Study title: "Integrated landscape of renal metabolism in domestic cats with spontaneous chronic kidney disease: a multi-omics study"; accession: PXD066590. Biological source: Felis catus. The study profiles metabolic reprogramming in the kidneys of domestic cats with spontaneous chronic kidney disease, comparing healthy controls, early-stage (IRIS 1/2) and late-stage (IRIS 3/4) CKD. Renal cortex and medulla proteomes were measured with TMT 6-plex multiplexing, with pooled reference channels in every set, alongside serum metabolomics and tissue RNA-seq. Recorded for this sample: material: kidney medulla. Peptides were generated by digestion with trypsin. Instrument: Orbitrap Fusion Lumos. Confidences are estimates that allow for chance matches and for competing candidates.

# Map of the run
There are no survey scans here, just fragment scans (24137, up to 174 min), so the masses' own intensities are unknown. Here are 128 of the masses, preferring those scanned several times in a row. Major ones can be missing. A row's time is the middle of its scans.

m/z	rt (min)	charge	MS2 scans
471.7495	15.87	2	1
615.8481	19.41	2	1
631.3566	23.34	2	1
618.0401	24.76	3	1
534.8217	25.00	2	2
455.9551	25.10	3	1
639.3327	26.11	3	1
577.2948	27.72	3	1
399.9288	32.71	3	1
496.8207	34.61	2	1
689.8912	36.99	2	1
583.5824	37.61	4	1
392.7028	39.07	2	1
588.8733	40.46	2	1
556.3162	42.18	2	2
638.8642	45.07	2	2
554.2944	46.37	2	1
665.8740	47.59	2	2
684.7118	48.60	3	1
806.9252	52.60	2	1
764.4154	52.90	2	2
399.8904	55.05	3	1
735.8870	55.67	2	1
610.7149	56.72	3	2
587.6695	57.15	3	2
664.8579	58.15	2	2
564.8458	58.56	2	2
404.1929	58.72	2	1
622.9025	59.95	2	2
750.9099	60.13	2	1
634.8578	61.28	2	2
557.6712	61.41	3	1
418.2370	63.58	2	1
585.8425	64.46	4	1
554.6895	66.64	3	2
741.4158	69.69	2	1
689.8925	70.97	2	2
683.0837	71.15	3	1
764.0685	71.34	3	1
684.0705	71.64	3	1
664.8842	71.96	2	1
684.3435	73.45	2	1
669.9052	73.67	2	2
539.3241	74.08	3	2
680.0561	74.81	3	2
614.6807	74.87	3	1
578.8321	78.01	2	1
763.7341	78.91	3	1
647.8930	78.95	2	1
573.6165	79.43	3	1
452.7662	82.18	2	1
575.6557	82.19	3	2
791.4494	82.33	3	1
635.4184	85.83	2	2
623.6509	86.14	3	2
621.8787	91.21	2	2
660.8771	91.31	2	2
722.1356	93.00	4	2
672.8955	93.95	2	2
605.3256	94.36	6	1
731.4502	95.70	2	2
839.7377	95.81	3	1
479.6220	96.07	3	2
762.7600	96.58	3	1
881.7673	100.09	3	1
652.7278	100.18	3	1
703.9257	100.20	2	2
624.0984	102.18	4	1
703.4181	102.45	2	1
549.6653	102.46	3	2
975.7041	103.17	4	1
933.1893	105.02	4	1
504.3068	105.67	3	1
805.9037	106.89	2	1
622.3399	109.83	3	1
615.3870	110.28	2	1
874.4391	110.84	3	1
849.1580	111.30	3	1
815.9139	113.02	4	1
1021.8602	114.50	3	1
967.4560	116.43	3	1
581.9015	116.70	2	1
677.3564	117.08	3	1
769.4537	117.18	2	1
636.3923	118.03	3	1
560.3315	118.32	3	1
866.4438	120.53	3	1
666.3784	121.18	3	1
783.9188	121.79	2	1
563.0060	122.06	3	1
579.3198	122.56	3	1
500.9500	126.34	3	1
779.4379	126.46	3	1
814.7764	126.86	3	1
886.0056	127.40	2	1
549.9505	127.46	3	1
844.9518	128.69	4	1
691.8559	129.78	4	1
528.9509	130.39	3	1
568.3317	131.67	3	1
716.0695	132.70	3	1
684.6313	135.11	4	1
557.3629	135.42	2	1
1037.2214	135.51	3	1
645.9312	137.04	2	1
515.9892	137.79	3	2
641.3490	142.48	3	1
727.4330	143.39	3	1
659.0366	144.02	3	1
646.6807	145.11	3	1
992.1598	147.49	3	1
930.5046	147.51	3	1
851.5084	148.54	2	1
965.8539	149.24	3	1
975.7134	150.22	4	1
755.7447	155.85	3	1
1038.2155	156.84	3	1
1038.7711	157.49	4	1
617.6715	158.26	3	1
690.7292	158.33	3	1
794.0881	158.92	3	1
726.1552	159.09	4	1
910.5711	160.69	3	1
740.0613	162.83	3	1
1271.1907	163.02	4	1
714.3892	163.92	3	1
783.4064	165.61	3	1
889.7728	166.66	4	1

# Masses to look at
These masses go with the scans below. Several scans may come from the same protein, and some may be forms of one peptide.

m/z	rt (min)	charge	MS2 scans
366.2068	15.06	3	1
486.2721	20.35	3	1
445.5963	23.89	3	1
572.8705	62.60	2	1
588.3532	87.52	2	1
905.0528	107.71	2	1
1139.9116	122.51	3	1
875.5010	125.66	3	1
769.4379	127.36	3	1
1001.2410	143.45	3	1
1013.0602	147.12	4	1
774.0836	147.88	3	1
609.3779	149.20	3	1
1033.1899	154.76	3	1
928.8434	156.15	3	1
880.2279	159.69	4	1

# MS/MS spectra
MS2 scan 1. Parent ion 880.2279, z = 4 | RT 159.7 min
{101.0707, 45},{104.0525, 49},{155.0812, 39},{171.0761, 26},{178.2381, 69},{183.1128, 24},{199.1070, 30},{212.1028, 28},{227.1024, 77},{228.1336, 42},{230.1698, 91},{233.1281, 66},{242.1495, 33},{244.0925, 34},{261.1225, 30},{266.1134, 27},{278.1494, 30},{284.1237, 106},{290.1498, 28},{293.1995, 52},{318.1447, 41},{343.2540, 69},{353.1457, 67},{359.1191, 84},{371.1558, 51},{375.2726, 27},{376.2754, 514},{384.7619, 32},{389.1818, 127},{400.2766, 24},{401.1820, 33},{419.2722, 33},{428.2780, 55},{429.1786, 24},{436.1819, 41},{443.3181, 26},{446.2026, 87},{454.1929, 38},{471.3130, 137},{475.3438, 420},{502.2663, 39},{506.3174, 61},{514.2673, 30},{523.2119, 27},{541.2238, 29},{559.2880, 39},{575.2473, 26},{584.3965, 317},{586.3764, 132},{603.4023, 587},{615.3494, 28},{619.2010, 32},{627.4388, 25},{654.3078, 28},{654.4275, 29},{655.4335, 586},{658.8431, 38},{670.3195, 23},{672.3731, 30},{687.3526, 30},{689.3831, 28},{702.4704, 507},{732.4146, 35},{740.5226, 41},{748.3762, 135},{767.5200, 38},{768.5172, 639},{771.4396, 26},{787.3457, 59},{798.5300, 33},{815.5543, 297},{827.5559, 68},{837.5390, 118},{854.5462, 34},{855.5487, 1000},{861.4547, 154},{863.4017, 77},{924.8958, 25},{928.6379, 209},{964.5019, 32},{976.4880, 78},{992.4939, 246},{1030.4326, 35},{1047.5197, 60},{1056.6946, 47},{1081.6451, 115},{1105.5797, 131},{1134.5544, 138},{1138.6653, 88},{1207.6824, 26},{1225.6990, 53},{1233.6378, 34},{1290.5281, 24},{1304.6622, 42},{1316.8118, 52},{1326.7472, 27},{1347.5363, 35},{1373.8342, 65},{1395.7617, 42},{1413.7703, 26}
Putative peptide: [+229.1629]-LGALALSPEGSTSLDQDMEGPYQLLVQVK[+229.1629] (confident)
From: Cadherin domain-containing protein (CDH16, A0ABI7W4K3)
Assignments: 101.0707 is Q immonium, 104.0525 is M immonium, 155.0812 is internal GP, 199.1070 is internal PE-CO, 227.1024 is internal PE, 228.1336 is internal VQ, 230.1698 is intact tag, 233.1281 is internal PY-CO, 242.1495 is internal QL, 244.0925 is internal DQ, 261.1225 is internal PY, 266.1134 is internal PEG-H2O, 284.1237 is internal PEG, 318.1447 is internal GPY, 343.2540 is b1, 359.1191 is internal DQD, 371.1558 is internal SPEG, 376.2754 is y1, 389.1818 is internal PYQ, 400.2766 is b2, 443.3181 is a3, 446.2026 is internal GPYQ, 471.3130 is b3, 475.3438 is y2, 502.2663 is internal PYQL, 584.3965 is b4, 586.3764 is y3-NH3, 603.4023 is y3, 615.3494 is internal PYQLL, 627.4388 is a5, 655.4335 is b5, 702.4704 is y4, 740.5226 is a6, 768.5172 is b6, 798.5300 is y5-NH3, 815.5543 is y5, 827.5559 is a7, 837.5390 is b7-H2O, 855.5487 is b7, 928.6379 is y6, 1056.6946 is y7, 1081.6451 is b9, 1138.6653 is b10, 1207.6824 is b11-H2O, 1225.6990 is b11, 1316.8118 is y9, 1326.7472 is b12, 1373.8342 is y10, 1395.7617 is b13-H2O, 1413.7703 is b13
Another precursor seems to contribute: [+229.1629]-IYPEEMIQTGISAIDGMNSIAR, 3+, precursor 880.12. Ions: 506.3174 is b2, 732.4146 is b4, 748.3762 is y7, 861.4547 is b5, 863.4017 is y8, 976.4880 is y9, 992.4939 is b6, 1047.5197 is y10, 1105.5797 is b7, 1134.5544 is y11, 1233.6378 is b8, 1304.6622 is y13

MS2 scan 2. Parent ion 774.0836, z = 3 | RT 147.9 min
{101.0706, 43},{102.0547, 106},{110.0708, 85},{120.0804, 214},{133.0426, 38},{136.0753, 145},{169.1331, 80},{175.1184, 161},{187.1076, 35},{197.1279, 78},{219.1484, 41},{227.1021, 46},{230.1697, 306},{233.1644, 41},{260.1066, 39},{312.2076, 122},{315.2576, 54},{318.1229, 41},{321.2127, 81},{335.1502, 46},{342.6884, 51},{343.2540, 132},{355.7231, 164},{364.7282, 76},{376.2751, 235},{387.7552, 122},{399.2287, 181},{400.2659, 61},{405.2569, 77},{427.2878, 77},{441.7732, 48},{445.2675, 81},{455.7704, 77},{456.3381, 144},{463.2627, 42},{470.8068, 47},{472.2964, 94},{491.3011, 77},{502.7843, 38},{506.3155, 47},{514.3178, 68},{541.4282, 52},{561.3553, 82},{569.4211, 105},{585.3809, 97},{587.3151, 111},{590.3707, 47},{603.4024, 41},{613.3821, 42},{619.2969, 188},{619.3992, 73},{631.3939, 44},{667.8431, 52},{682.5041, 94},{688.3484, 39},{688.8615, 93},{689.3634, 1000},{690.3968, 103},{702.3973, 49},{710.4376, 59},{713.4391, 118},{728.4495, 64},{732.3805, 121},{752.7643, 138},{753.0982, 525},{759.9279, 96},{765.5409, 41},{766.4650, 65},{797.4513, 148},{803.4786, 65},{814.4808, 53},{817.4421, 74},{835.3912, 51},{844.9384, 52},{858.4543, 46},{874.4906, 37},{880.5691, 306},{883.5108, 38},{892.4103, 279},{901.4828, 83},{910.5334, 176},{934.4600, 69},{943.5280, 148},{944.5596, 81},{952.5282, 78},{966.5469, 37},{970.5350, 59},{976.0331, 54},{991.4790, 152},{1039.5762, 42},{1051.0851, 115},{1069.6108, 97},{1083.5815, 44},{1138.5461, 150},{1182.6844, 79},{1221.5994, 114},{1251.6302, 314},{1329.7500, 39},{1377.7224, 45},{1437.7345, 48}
Putative peptide: [+42.0106]-AEPVSK[+229.1629]SVLFVC[+57.0215]LGNIC[+57.0215]R (confident)
From: Low molecular weight phosphotyrosine protein phosphatase (A0ABI7VTE2)
Assignments: 102.0547 is E immonium, 120.0804 is F immonium, 133.0426 is C(cam) immonium, 175.1184 is y1, 230.1697 is intact tag, 318.1229 is y2-NH3, 335.1502 is y2, 619.2969 is y5, 631.3939 is internal VSK[+229.1629]S, 728.4495 is internal PVSK[+229.1629]S, 732.3805 is y6, 883.5108 is b6, 892.4103 is y7, 952.5282 is b7-H2O, 970.5350 is b7, 991.4790 is y8, 1039.5762 is y16²⁺, 1069.6108 is b8, 1138.5461 is y9, 1182.6844 is b9, 1251.6302 is y10, 1329.7500 is b10, 1437.7345 is y12

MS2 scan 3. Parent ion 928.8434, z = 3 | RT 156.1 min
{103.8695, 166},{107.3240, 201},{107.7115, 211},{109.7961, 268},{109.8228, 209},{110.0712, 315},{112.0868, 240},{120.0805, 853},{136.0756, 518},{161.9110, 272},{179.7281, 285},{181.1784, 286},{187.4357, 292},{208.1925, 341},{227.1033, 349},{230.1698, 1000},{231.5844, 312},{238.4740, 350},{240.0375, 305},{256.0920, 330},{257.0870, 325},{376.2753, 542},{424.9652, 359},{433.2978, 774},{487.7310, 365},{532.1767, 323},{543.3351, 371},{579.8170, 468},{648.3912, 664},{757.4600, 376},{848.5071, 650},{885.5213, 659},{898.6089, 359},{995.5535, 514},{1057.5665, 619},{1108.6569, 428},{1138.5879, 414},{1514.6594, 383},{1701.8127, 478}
Putative peptide: [+229.1629]-VVDTLGAGDTFNASVIFSLSQGK[+229.1629] (probable)
From: Carbohydrate kinase PfkB domain-containing protein (KHK, A0ABI7XFM4)
Assignments: 120.0805 is F immonium, 230.1698 is intact tag, 376.2753 is y1, 433.2978 is y2, 543.3351 is b3, 648.3912 is y4, 757.4600 is b5, 848.5071 is y6, 885.5213 is b7, 995.5535 is y7, 1057.5665 is b9, 1108.6569 is y8

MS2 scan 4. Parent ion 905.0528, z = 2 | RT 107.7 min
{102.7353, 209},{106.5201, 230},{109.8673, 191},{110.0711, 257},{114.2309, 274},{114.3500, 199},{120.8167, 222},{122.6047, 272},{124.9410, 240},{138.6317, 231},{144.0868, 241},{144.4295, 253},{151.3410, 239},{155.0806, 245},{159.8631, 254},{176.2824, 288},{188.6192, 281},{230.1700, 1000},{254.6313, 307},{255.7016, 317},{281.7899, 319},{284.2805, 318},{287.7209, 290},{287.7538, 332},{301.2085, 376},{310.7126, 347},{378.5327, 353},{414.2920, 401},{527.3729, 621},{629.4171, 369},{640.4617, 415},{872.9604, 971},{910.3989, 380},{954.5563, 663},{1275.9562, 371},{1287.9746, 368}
Putative peptide: [+229.1629]-ALILNTPNNPVGK[+229.1629] (confident)
From: Aminotransferase class I/classII large domain-containing protein (KYAT1, A0ABI8AII4)
Assignments: 230.1700 is intact tag, 301.2085 is b1, 414.2920 is b2, 527.3729 is b3, 629.4171 is y4, 640.4617 is b4, 954.5563 is y7

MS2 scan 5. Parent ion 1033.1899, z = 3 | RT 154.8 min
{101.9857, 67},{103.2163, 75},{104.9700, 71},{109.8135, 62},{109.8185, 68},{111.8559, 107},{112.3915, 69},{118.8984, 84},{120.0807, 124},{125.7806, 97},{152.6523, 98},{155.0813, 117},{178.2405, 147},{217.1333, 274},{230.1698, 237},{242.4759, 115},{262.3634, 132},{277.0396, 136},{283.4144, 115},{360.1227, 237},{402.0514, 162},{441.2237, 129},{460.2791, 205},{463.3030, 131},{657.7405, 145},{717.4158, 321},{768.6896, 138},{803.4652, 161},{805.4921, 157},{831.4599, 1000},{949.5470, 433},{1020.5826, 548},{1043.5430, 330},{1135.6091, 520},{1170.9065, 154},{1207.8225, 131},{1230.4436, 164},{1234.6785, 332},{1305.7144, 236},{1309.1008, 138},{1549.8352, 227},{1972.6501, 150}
Putative peptide: [+229.1629]-MVLSGNPDM[+15.9949]TAEGPFAVDAGSGFLLVTR (probable)
From: Cadherin domain-containing protein (CDH16, A0ABI7W4K3)
Assignments: 120.0807 is F immonium, 155.0813 is internal GP, 230.1698 is intact tag, 360.1227 is internal PDM[+15.9949], 460.2791 is b2, 717.4158 is b5, 803.4652 is a6, 805.4921 is y7, 831.4599 is b6, 949.5470 is y9, 1020.5826 is y10, 1043.5430 is b8, 1135.6091 is y11, 1234.6785 is y12, 1305.7144 is y13, 1549.8352 is y15

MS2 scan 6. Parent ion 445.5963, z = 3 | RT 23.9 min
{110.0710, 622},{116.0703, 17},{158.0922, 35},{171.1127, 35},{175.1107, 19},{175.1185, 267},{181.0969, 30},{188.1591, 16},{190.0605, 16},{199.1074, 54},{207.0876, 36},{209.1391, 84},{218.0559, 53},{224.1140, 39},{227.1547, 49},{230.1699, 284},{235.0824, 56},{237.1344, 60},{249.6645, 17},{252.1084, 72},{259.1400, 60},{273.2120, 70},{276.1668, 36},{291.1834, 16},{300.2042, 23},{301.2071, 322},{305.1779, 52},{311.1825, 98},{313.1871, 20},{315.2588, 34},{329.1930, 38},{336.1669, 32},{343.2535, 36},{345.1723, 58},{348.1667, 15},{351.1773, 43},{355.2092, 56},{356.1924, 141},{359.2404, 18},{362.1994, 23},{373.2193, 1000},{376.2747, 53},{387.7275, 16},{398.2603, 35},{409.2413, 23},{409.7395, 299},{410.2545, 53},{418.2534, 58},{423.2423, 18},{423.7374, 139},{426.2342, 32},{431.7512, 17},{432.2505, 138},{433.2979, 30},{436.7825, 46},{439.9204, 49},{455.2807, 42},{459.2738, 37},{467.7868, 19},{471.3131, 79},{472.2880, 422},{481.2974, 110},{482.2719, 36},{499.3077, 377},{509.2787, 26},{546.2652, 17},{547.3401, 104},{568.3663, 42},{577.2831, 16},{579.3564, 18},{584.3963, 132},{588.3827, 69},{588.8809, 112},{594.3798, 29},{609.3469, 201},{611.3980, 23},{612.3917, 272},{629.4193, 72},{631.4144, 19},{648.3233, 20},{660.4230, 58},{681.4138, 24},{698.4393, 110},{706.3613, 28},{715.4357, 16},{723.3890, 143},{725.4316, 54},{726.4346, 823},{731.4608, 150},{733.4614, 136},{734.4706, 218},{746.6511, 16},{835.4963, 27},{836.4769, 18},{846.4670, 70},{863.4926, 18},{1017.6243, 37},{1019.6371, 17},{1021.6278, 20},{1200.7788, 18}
Putative peptide: [+229.1629]-APTLNHVPTR (confident)
From: Cadherin domain-containing protein (CDH16, A0ABI7W4K3)
Assignments: 110.0710 is H immonium, 158.0922 is y1-NH3, 171.1127 is internal PT-CO, 175.1185 is y1, 181.0969 is internal PT-H2O, 199.1074 is internal PT, 209.1391 is internal HV-CO, 224.1140 is internal NH-CO, 230.1699 is intact tag, 237.1344 is internal HV, 252.1084 is internal NH, 259.1400 is y2-NH3, 273.2120 is a1, 276.1668 is y2, 301.2071 is b1, 305.1779 is y5²⁺, 351.1773 is internal NHV, 355.2092 is y3-H2O, 356.1924 is y3-NH3, 362.1994 is y6²⁺, 373.2193 is y3, 398.2603 is b2, 409.7395 is y7-H2O²⁺, 423.2423 is b6-H2O²⁺, 423.7374 is b6-NH3²⁺, 426.2342 is internal PTLN, 432.2505 is b6²⁺, 439.9204 is precursor-NH3³⁺, 471.3131 is a3, 472.2880 is y4, 481.2974 is b3-H2O, 499.3077 is b3, 509.2787 is y9-NH3²⁺, 584.3963 is a4, 594.3798 is b4-H2O, 609.3469 is y5, 612.3917 is b4, 698.4393 is a5, 706.3613 is y6-NH3, 723.3890 is y6, 726.4346 is b5, 835.4963 is a6, 836.4769 is y7, 846.4670 is b6-NH3, 863.4926 is b6

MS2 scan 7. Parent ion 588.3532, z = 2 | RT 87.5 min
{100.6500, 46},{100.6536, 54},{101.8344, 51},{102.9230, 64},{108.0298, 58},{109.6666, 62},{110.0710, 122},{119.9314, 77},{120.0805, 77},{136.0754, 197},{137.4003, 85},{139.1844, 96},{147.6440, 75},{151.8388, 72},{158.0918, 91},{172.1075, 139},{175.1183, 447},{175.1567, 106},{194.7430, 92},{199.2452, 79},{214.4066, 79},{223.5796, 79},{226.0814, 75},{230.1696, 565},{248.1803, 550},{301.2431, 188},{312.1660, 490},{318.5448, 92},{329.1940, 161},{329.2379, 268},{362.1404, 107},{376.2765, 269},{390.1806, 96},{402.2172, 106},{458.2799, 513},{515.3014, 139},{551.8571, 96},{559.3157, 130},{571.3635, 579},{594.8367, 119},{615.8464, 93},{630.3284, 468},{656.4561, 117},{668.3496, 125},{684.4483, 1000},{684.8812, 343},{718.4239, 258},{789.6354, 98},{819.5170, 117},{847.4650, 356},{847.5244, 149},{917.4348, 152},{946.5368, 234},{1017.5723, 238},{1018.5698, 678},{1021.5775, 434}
Putative peptide: [+229.1629]-VEILYPGR (confident)
From: Complement component C6 (C6, A0ABI7YTL9)
Assignments: 136.0754 is Y immonium, 158.0918 is y1-NH3, 175.1183 is y1, 230.1696 is intact tag, 301.2431 is a1, 312.1660 is y3-NH3, 329.1940 is y3, 329.2379 is b1, 458.2799 is b2, 571.3635 is b3, 656.4561 is a4, 684.4483 is b4, 718.4239 is y6, 847.4650 is y7

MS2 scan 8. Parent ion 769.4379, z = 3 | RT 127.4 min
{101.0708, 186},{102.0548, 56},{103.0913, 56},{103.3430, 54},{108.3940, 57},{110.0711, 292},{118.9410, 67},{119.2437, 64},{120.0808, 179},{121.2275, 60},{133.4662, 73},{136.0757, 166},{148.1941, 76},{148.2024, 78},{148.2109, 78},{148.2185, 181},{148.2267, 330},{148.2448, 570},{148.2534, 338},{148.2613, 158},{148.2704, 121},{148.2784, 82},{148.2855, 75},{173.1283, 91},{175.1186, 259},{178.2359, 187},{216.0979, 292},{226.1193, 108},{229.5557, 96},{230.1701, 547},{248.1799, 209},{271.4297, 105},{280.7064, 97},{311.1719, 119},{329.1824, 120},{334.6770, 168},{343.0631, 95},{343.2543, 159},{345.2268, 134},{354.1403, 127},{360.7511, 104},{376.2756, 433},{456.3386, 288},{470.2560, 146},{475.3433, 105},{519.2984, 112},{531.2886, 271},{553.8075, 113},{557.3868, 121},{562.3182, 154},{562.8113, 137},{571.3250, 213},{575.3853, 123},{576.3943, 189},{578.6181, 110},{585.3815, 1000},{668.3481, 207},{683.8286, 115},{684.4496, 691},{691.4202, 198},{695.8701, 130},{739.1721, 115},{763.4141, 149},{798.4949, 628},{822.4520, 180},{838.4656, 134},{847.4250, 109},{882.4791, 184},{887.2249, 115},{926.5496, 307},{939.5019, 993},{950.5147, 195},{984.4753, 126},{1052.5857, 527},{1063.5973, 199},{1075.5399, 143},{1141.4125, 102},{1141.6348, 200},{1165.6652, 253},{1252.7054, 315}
Putative peptide: [+229.1629]-LLEVNQQSLLGLTHGEAVR (confident)
From: PDZ domain-containing protein (SCRIB, A0ABI7VWH2)
Assignments: 101.0708 is Q immonium, 102.0548 is E immonium, 110.0711 is H immonium, 175.1186 is y1, 216.0979 is internal QS, 230.1701 is intact tag, 311.1719 is internal QSL-H2O, 329.1824 is internal QSL, 334.6770 is y6²⁺, 343.2543 is b1, 345.2268 is y3, 456.3386 is b2, 470.2560 is y9²⁺, 531.2886 is y5, 557.3868 is a3, 585.3815 is b3, 668.3481 is y6, 684.4496 is b4, 798.4949 is b5, 882.4791 is y8, 926.5496 is b6, 939.5019 is y9, 1052.5857 is y10, 1141.6348 is b8, 1165.6652 is y11, 1252.7054 is y12

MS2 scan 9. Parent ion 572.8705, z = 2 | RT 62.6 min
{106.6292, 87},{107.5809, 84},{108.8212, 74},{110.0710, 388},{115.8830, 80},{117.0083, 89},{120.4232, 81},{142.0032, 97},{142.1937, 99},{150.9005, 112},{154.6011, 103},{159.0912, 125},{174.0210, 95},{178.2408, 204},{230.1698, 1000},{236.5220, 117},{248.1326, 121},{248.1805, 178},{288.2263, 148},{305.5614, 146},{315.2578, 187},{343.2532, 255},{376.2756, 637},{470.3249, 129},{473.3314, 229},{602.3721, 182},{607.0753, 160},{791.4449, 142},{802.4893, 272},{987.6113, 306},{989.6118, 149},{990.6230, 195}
Putative peptide: unassigned

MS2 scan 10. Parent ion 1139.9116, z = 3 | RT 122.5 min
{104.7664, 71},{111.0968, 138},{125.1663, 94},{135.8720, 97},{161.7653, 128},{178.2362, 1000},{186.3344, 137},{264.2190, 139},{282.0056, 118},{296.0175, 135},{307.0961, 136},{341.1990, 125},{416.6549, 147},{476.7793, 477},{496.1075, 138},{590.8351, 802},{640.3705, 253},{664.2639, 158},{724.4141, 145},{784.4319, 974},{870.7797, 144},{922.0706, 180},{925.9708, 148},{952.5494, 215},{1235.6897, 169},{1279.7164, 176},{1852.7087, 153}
Putative peptide: [+229.1629]-K[+229.1629]YSDVEVPASVTGYSFASDGDPGTGSPLR (possible)
From: Class II aldolase/adducin N-terminal domain-containing protein (ADD1, A0ABI7ZW12), if the peptide is right
Assignments: 476.7793 is b4²⁺, 590.8351 is b6²⁺, 640.3705 is b7²⁺, 724.4141 is b9²⁺, 784.4319 is y8, 952.5494 is b4

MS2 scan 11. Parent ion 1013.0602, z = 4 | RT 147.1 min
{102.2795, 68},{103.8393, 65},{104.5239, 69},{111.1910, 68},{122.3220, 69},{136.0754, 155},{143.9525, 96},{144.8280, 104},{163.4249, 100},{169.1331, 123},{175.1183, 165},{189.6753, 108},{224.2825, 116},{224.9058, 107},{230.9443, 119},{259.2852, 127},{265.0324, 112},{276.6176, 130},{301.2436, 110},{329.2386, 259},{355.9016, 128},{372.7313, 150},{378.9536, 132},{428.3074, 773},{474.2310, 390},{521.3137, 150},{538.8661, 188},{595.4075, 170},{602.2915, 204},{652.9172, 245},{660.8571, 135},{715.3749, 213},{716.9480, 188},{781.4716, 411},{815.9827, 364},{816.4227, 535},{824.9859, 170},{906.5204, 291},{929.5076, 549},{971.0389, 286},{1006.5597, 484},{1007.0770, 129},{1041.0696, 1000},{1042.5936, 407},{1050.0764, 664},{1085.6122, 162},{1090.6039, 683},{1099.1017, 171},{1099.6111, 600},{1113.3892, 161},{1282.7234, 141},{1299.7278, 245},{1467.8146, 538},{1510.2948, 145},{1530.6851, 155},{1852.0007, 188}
Putative peptide: [+229.1629]-VVPPPK[+229.1629]LDQESYEASVPVSTPAGSLLLTIQPSDR (confident)
From: Cadherin domain-containing protein (CDH16, A0ABI7W4K3)
Assignments: 136.0754 is Y immonium, 175.1183 is y1, 301.2436 is a1, 329.2386 is b1, 428.3074 is b2, 474.2310 is y4, 538.8661 is b6²⁺, 595.4075 is b7²⁺, 602.2915 is y5, 652.9172 is b8²⁺, 715.3749 is y6, 716.9480 is b9²⁺, 781.4716 is b10²⁺, 815.9827 is b11-H2O²⁺, 816.4227 is y7, 824.9859 is b11²⁺, 906.5204 is b12²⁺, 929.5076 is y8, 971.0389 is b13²⁺, 1006.5597 is b14²⁺, 1041.0696 is b15-H2O²⁺, 1042.5936 is y9, 1050.0764 is b15²⁺, 1090.6039 is b16-H2O²⁺, 1099.6111 is b16²⁺, 1299.7278 is y12, 1467.8146 is y14

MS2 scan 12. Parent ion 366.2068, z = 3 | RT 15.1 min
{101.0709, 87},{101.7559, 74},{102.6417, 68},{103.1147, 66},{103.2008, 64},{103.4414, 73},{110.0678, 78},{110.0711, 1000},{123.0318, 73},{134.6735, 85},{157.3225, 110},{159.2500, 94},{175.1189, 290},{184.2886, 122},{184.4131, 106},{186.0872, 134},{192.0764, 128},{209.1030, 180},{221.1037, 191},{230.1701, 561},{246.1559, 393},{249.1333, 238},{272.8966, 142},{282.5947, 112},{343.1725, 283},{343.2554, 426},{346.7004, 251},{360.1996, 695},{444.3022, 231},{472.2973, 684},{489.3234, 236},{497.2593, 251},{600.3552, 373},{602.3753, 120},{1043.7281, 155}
Putative peptide: [+229.1629]-IEQHNAR (confident)
From: Carbohydrate kinase PfkB domain-containing protein (KHK, A0ABI7XFM4)
Assignments: 101.0709 is Q immonium, 110.0711 is H immonium, 175.1189 is y1, 186.0872 is internal NA, 230.1701 is intact tag, 246.1559 is y2, 249.1333 is y4²⁺, 343.1725 is y3-NH3, 343.2554 is b1, 360.1996 is y3, 444.3022 is a2, 472.2973 is b2, 497.2593 is y4, 600.3552 is b3

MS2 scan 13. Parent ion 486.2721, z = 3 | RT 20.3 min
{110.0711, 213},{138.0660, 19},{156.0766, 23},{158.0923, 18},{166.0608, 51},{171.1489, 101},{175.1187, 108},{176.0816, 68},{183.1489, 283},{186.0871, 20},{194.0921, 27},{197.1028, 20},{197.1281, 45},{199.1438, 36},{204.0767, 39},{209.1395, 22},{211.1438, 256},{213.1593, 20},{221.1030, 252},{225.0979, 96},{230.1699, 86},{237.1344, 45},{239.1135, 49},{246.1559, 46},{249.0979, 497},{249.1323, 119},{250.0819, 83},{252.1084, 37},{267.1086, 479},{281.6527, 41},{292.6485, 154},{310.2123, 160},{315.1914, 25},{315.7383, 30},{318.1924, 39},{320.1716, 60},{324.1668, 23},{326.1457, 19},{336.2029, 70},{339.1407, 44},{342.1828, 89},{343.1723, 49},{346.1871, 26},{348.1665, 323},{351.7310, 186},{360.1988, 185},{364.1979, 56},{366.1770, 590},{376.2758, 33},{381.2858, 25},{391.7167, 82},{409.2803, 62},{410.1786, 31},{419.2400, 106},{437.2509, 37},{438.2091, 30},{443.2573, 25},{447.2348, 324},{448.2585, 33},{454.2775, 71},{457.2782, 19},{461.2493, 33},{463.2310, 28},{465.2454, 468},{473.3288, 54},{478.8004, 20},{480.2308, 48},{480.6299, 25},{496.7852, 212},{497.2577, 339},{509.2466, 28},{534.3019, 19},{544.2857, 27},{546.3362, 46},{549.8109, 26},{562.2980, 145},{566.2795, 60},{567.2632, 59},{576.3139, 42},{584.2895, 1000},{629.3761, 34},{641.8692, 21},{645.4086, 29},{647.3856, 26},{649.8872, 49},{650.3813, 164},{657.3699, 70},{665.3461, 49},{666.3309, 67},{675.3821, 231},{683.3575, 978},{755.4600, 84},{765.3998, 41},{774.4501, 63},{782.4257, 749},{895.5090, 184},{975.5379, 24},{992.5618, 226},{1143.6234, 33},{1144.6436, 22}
Putative peptide: EHVVPIVVSHNAR (confident)
From: Cadherin domain-containing protein (CDH16, A0ABI7W4K3)
Assignments: 110.0711 is H immonium, 158.0923 is y1-NH3, 171.1489 is internal VV-CO, 175.1187 is y1, 183.1489 is internal PI-CO, 186.0871 is internal NA, 197.1028 is internal SH-CO, 197.1281 is internal VP, 199.1438 is internal VV, 209.1395 is internal HV-CO, 211.1438 is internal PI, 213.1593 is internal IV, 225.0979 is internal SH, 237.1344 is internal HV, 239.1135 is a2, 246.1559 is y2, 249.0979 is b2-H2O, 249.1323 is y4²⁺, 252.1084 is internal HN, 267.1086 is b2, 281.6527 is b5²⁺, 292.6485 is y5²⁺, 310.2123 is internal VPI, 324.1668 is internal VSH, 336.2029 is internal HVV, 339.1407 is internal SHN, 342.1828 is y6²⁺, 343.1723 is y3-NH3, 348.1665 is b3-H2O, 360.1988 is y3, 366.1770 is b3, 391.7167 is y7²⁺, 409.2803 is internal VVPI, 410.1786 is internal SHNA, 437.2509 is a4, 438.2091 is internal VSHN, 443.2573 is y12³⁺, 447.2348 is b4-H2O, 448.2585 is y8²⁺, 465.2454 is b4, 480.2308 is y4-NH3, 496.7852 is y9²⁺, 497.2577 is y4, 534.3019 is a5, 544.2857 is b5-H2O, 562.2980 is b5, 566.2795 is y5-H2O, 567.2632 is y5-NH3, 584.2895 is y5, 647.3856 is a6, 657.3699 is b6-H2O, 665.3461 is y6-H2O, 666.3309 is y6-NH3, 675.3821 is b6, 683.3575 is y6, 765.3998 is y7-NH3, 774.4501 is b7, 782.4257 is y7, 895.5090 is y8, 975.5379 is y9-NH3, 992.5618 is y9

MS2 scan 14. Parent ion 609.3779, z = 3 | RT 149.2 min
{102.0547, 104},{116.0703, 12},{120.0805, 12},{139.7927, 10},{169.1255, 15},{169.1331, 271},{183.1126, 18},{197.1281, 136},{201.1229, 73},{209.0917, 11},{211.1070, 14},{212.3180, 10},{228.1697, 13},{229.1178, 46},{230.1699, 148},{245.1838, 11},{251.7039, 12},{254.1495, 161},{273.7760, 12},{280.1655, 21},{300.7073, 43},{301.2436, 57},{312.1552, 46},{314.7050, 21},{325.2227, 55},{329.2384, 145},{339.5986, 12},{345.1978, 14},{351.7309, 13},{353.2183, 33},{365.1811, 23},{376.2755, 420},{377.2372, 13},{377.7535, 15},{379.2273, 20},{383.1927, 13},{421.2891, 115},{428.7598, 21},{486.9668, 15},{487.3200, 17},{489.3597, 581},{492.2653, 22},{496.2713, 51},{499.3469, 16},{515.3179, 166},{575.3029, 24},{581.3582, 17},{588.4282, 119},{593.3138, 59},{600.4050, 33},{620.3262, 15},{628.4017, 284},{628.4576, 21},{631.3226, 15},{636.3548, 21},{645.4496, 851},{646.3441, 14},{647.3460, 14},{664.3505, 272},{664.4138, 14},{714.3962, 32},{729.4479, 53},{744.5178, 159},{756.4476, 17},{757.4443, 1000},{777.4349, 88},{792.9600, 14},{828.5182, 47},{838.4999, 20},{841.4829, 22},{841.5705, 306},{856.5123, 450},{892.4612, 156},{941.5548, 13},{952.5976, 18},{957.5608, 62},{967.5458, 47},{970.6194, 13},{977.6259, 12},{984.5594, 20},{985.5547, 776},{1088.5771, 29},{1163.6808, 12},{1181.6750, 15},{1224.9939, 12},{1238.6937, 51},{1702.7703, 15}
Putative peptide: [+229.1629]-VWLEVEPVGVLK[+229.1629] (confident)
From: Melanoma cell adhesion molecule (MCAM, A0ABI7YRR8)
Assignments: 102.0547 is E immonium, 169.1331 is internal PV-CO, 197.1281 is internal PV, 201.1229 is internal EV-CO, 211.1070 is internal EV-H2O, 229.1178 is internal EV, 230.1699 is intact tag, 245.1838 is y2²⁺, 254.1495 is internal PVG, 301.2436 is a1, 329.2384 is b1, 353.2183 is internal PVGV, 376.2755 is y1, 383.1927 is internal EPVG, 421.2891 is y6²⁺, 487.3200 is a2, 489.3597 is y2, 515.3179 is b2, 588.4282 is y3, 600.4050 is a3, 628.4017 is b3, 645.4496 is y4, 729.4479 is a4, 744.5178 is y5, 757.4443 is b4, 828.5182 is a5, 838.4999 is b5-H2O, 841.5705 is y6, 856.5123 is b5, 952.5976 is y7-H2O, 957.5608 is a6, 967.5458 is b6-H2O, 970.6194 is y7, 985.5547 is b6, 1181.6750 is b8, 1238.6937 is b9

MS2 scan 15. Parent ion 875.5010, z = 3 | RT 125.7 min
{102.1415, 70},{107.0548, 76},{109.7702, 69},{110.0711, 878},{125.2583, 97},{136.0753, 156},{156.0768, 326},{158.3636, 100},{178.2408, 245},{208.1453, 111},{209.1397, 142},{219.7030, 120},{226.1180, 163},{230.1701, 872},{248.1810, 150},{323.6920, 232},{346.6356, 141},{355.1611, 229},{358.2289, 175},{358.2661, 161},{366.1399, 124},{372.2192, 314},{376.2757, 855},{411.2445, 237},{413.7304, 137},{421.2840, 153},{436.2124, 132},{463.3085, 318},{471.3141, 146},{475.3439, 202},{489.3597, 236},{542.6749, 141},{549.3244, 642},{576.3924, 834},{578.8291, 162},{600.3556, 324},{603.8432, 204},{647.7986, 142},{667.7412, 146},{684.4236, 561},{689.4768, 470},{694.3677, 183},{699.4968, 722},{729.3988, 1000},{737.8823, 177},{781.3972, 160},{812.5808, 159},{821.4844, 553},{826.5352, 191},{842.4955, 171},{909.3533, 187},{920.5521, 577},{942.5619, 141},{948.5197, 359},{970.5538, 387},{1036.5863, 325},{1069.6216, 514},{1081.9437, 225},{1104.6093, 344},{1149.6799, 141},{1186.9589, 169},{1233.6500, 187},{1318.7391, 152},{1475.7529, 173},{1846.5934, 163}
Putative peptide: [+229.1629]-GVYPPVQVHVTLGNEDLTVK[+229.1629] via the M+1 peak (confident)
From: Protein-serine/threonine kinase (PDK1, A0ABI7ZVM6)
Assignments: 110.0711 is H immonium, 136.0753 is Y immonium, 230.1701 is intact tag, 358.2661 is a2, 376.2757 is y1, 475.3439 is y2, 549.3244 is b3, 576.3924 is y3, 603.8432 is b9²⁺, 689.4768 is y4, 842.4955 is b6, 942.5619 is a7, 970.5538 is b7, 1069.6216 is b8, 1104.6093 is y8, 1318.7391 is y10

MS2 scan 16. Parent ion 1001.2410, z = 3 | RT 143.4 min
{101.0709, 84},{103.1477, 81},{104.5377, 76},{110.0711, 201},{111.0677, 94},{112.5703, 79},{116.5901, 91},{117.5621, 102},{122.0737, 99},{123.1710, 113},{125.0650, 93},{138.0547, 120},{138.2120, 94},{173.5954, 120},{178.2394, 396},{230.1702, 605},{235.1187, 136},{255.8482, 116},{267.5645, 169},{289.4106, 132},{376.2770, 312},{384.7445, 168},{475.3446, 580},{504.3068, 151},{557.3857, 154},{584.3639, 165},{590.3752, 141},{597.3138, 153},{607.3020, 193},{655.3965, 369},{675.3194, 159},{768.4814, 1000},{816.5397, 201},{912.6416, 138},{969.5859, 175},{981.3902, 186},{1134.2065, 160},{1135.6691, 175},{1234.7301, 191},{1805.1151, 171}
Putative peptide: [+229.1629]-APSVALPAAQVPTEPGHFSVLLDVK[+229.1629] (probable)
From: SHSP domain-containing protein (HSPB6, A0ABI7X2P6)
Assignments: 101.0709 is Q immonium, 110.0711 is H immonium, 230.1702 is intact tag, 376.2770 is y1, 475.3446 is y2, 584.3639 is b4, 590.3752 is y3, 655.3965 is b5, 768.4814 is b6, 816.5397 is y5, 1135.6691 is b10, 1234.7301 is b11

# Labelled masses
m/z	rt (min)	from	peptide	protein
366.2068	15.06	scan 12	[+229.1629]-IEQHNAR	KHK
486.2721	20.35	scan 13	EHVVPIVVSHNAR	CDH16
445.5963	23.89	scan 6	[+229.1629]-APTLNHVPTR	CDH16
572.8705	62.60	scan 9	no label	-
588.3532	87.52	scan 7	[+229.1629]-VEILYPGR	Complement component C6 (A0ABI7YTL9)
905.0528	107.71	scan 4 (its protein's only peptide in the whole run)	[+229.1629]-ALILNTPNNPVGK[+229.1629]	KYAT1 (rests on one peptide)
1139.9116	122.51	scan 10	[+229.1629]-K[+229.1629]YSDVEVPASVTGYSFASDGDPGTGSPLR (uncertain)	ADD1, if the peptide is right
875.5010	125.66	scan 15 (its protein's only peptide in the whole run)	[+229.1629]-GVYPPVQVHVTLGNEDLTVK[+229.1629] via the M+1 peak	PDK1 (rests on one peptide)
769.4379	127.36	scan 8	[+229.1629]-LLEVNQQSLLGLTHGEAVR	SCRIB
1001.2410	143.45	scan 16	[+229.1629]-APSVALPAAQVPTEPGHFSVLLDVK[+229.1629]	HSPB6
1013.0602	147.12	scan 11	[+229.1629]-VVPPPK[+229.1629]LDQESYEASVPVSTPAGSLLLTIQPSDR	CDH16
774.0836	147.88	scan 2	[+42.0106]-AEPVSK[+229.1629]SVLFVC[+57.0215]LGNIC[+57.0215]R	Low molecular weight phosphotyrosine protein phosphatase (A0ABI7VTE2)
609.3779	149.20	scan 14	[+229.1629]-VWLEVEPVGVLK[+229.1629]	MCAM
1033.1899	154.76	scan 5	[+229.1629]-MVLSGNPDM[+15.9949]TAEGPFAVDAGSGFLLVTR	CDH16
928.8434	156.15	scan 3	[+229.1629]-VVDTLGAGDTFNASVIFSLSQGK[+229.1629]	KHK
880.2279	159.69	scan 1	[+229.1629]-LGALALSPEGSTSLDQDMEGPYQLLVQVK[+229.1629]	CDH16

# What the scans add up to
- Scans 1, 5, 6, 11 and 13: 5 peptides of Cadherin domain-containing protein (CDH16, A0ABI7W4K3). These scans cover residues 55-82, 186-214, 558-591, 664-673 and 739-751 of its 829 residues.
- Scans 3 and 12: 2 peptides of Carbohydrate kinase PfkB domain-containing protein (KHK, A0ABI7XFM4). These scans cover residues 198-204 and 295-317 of its 343 residues.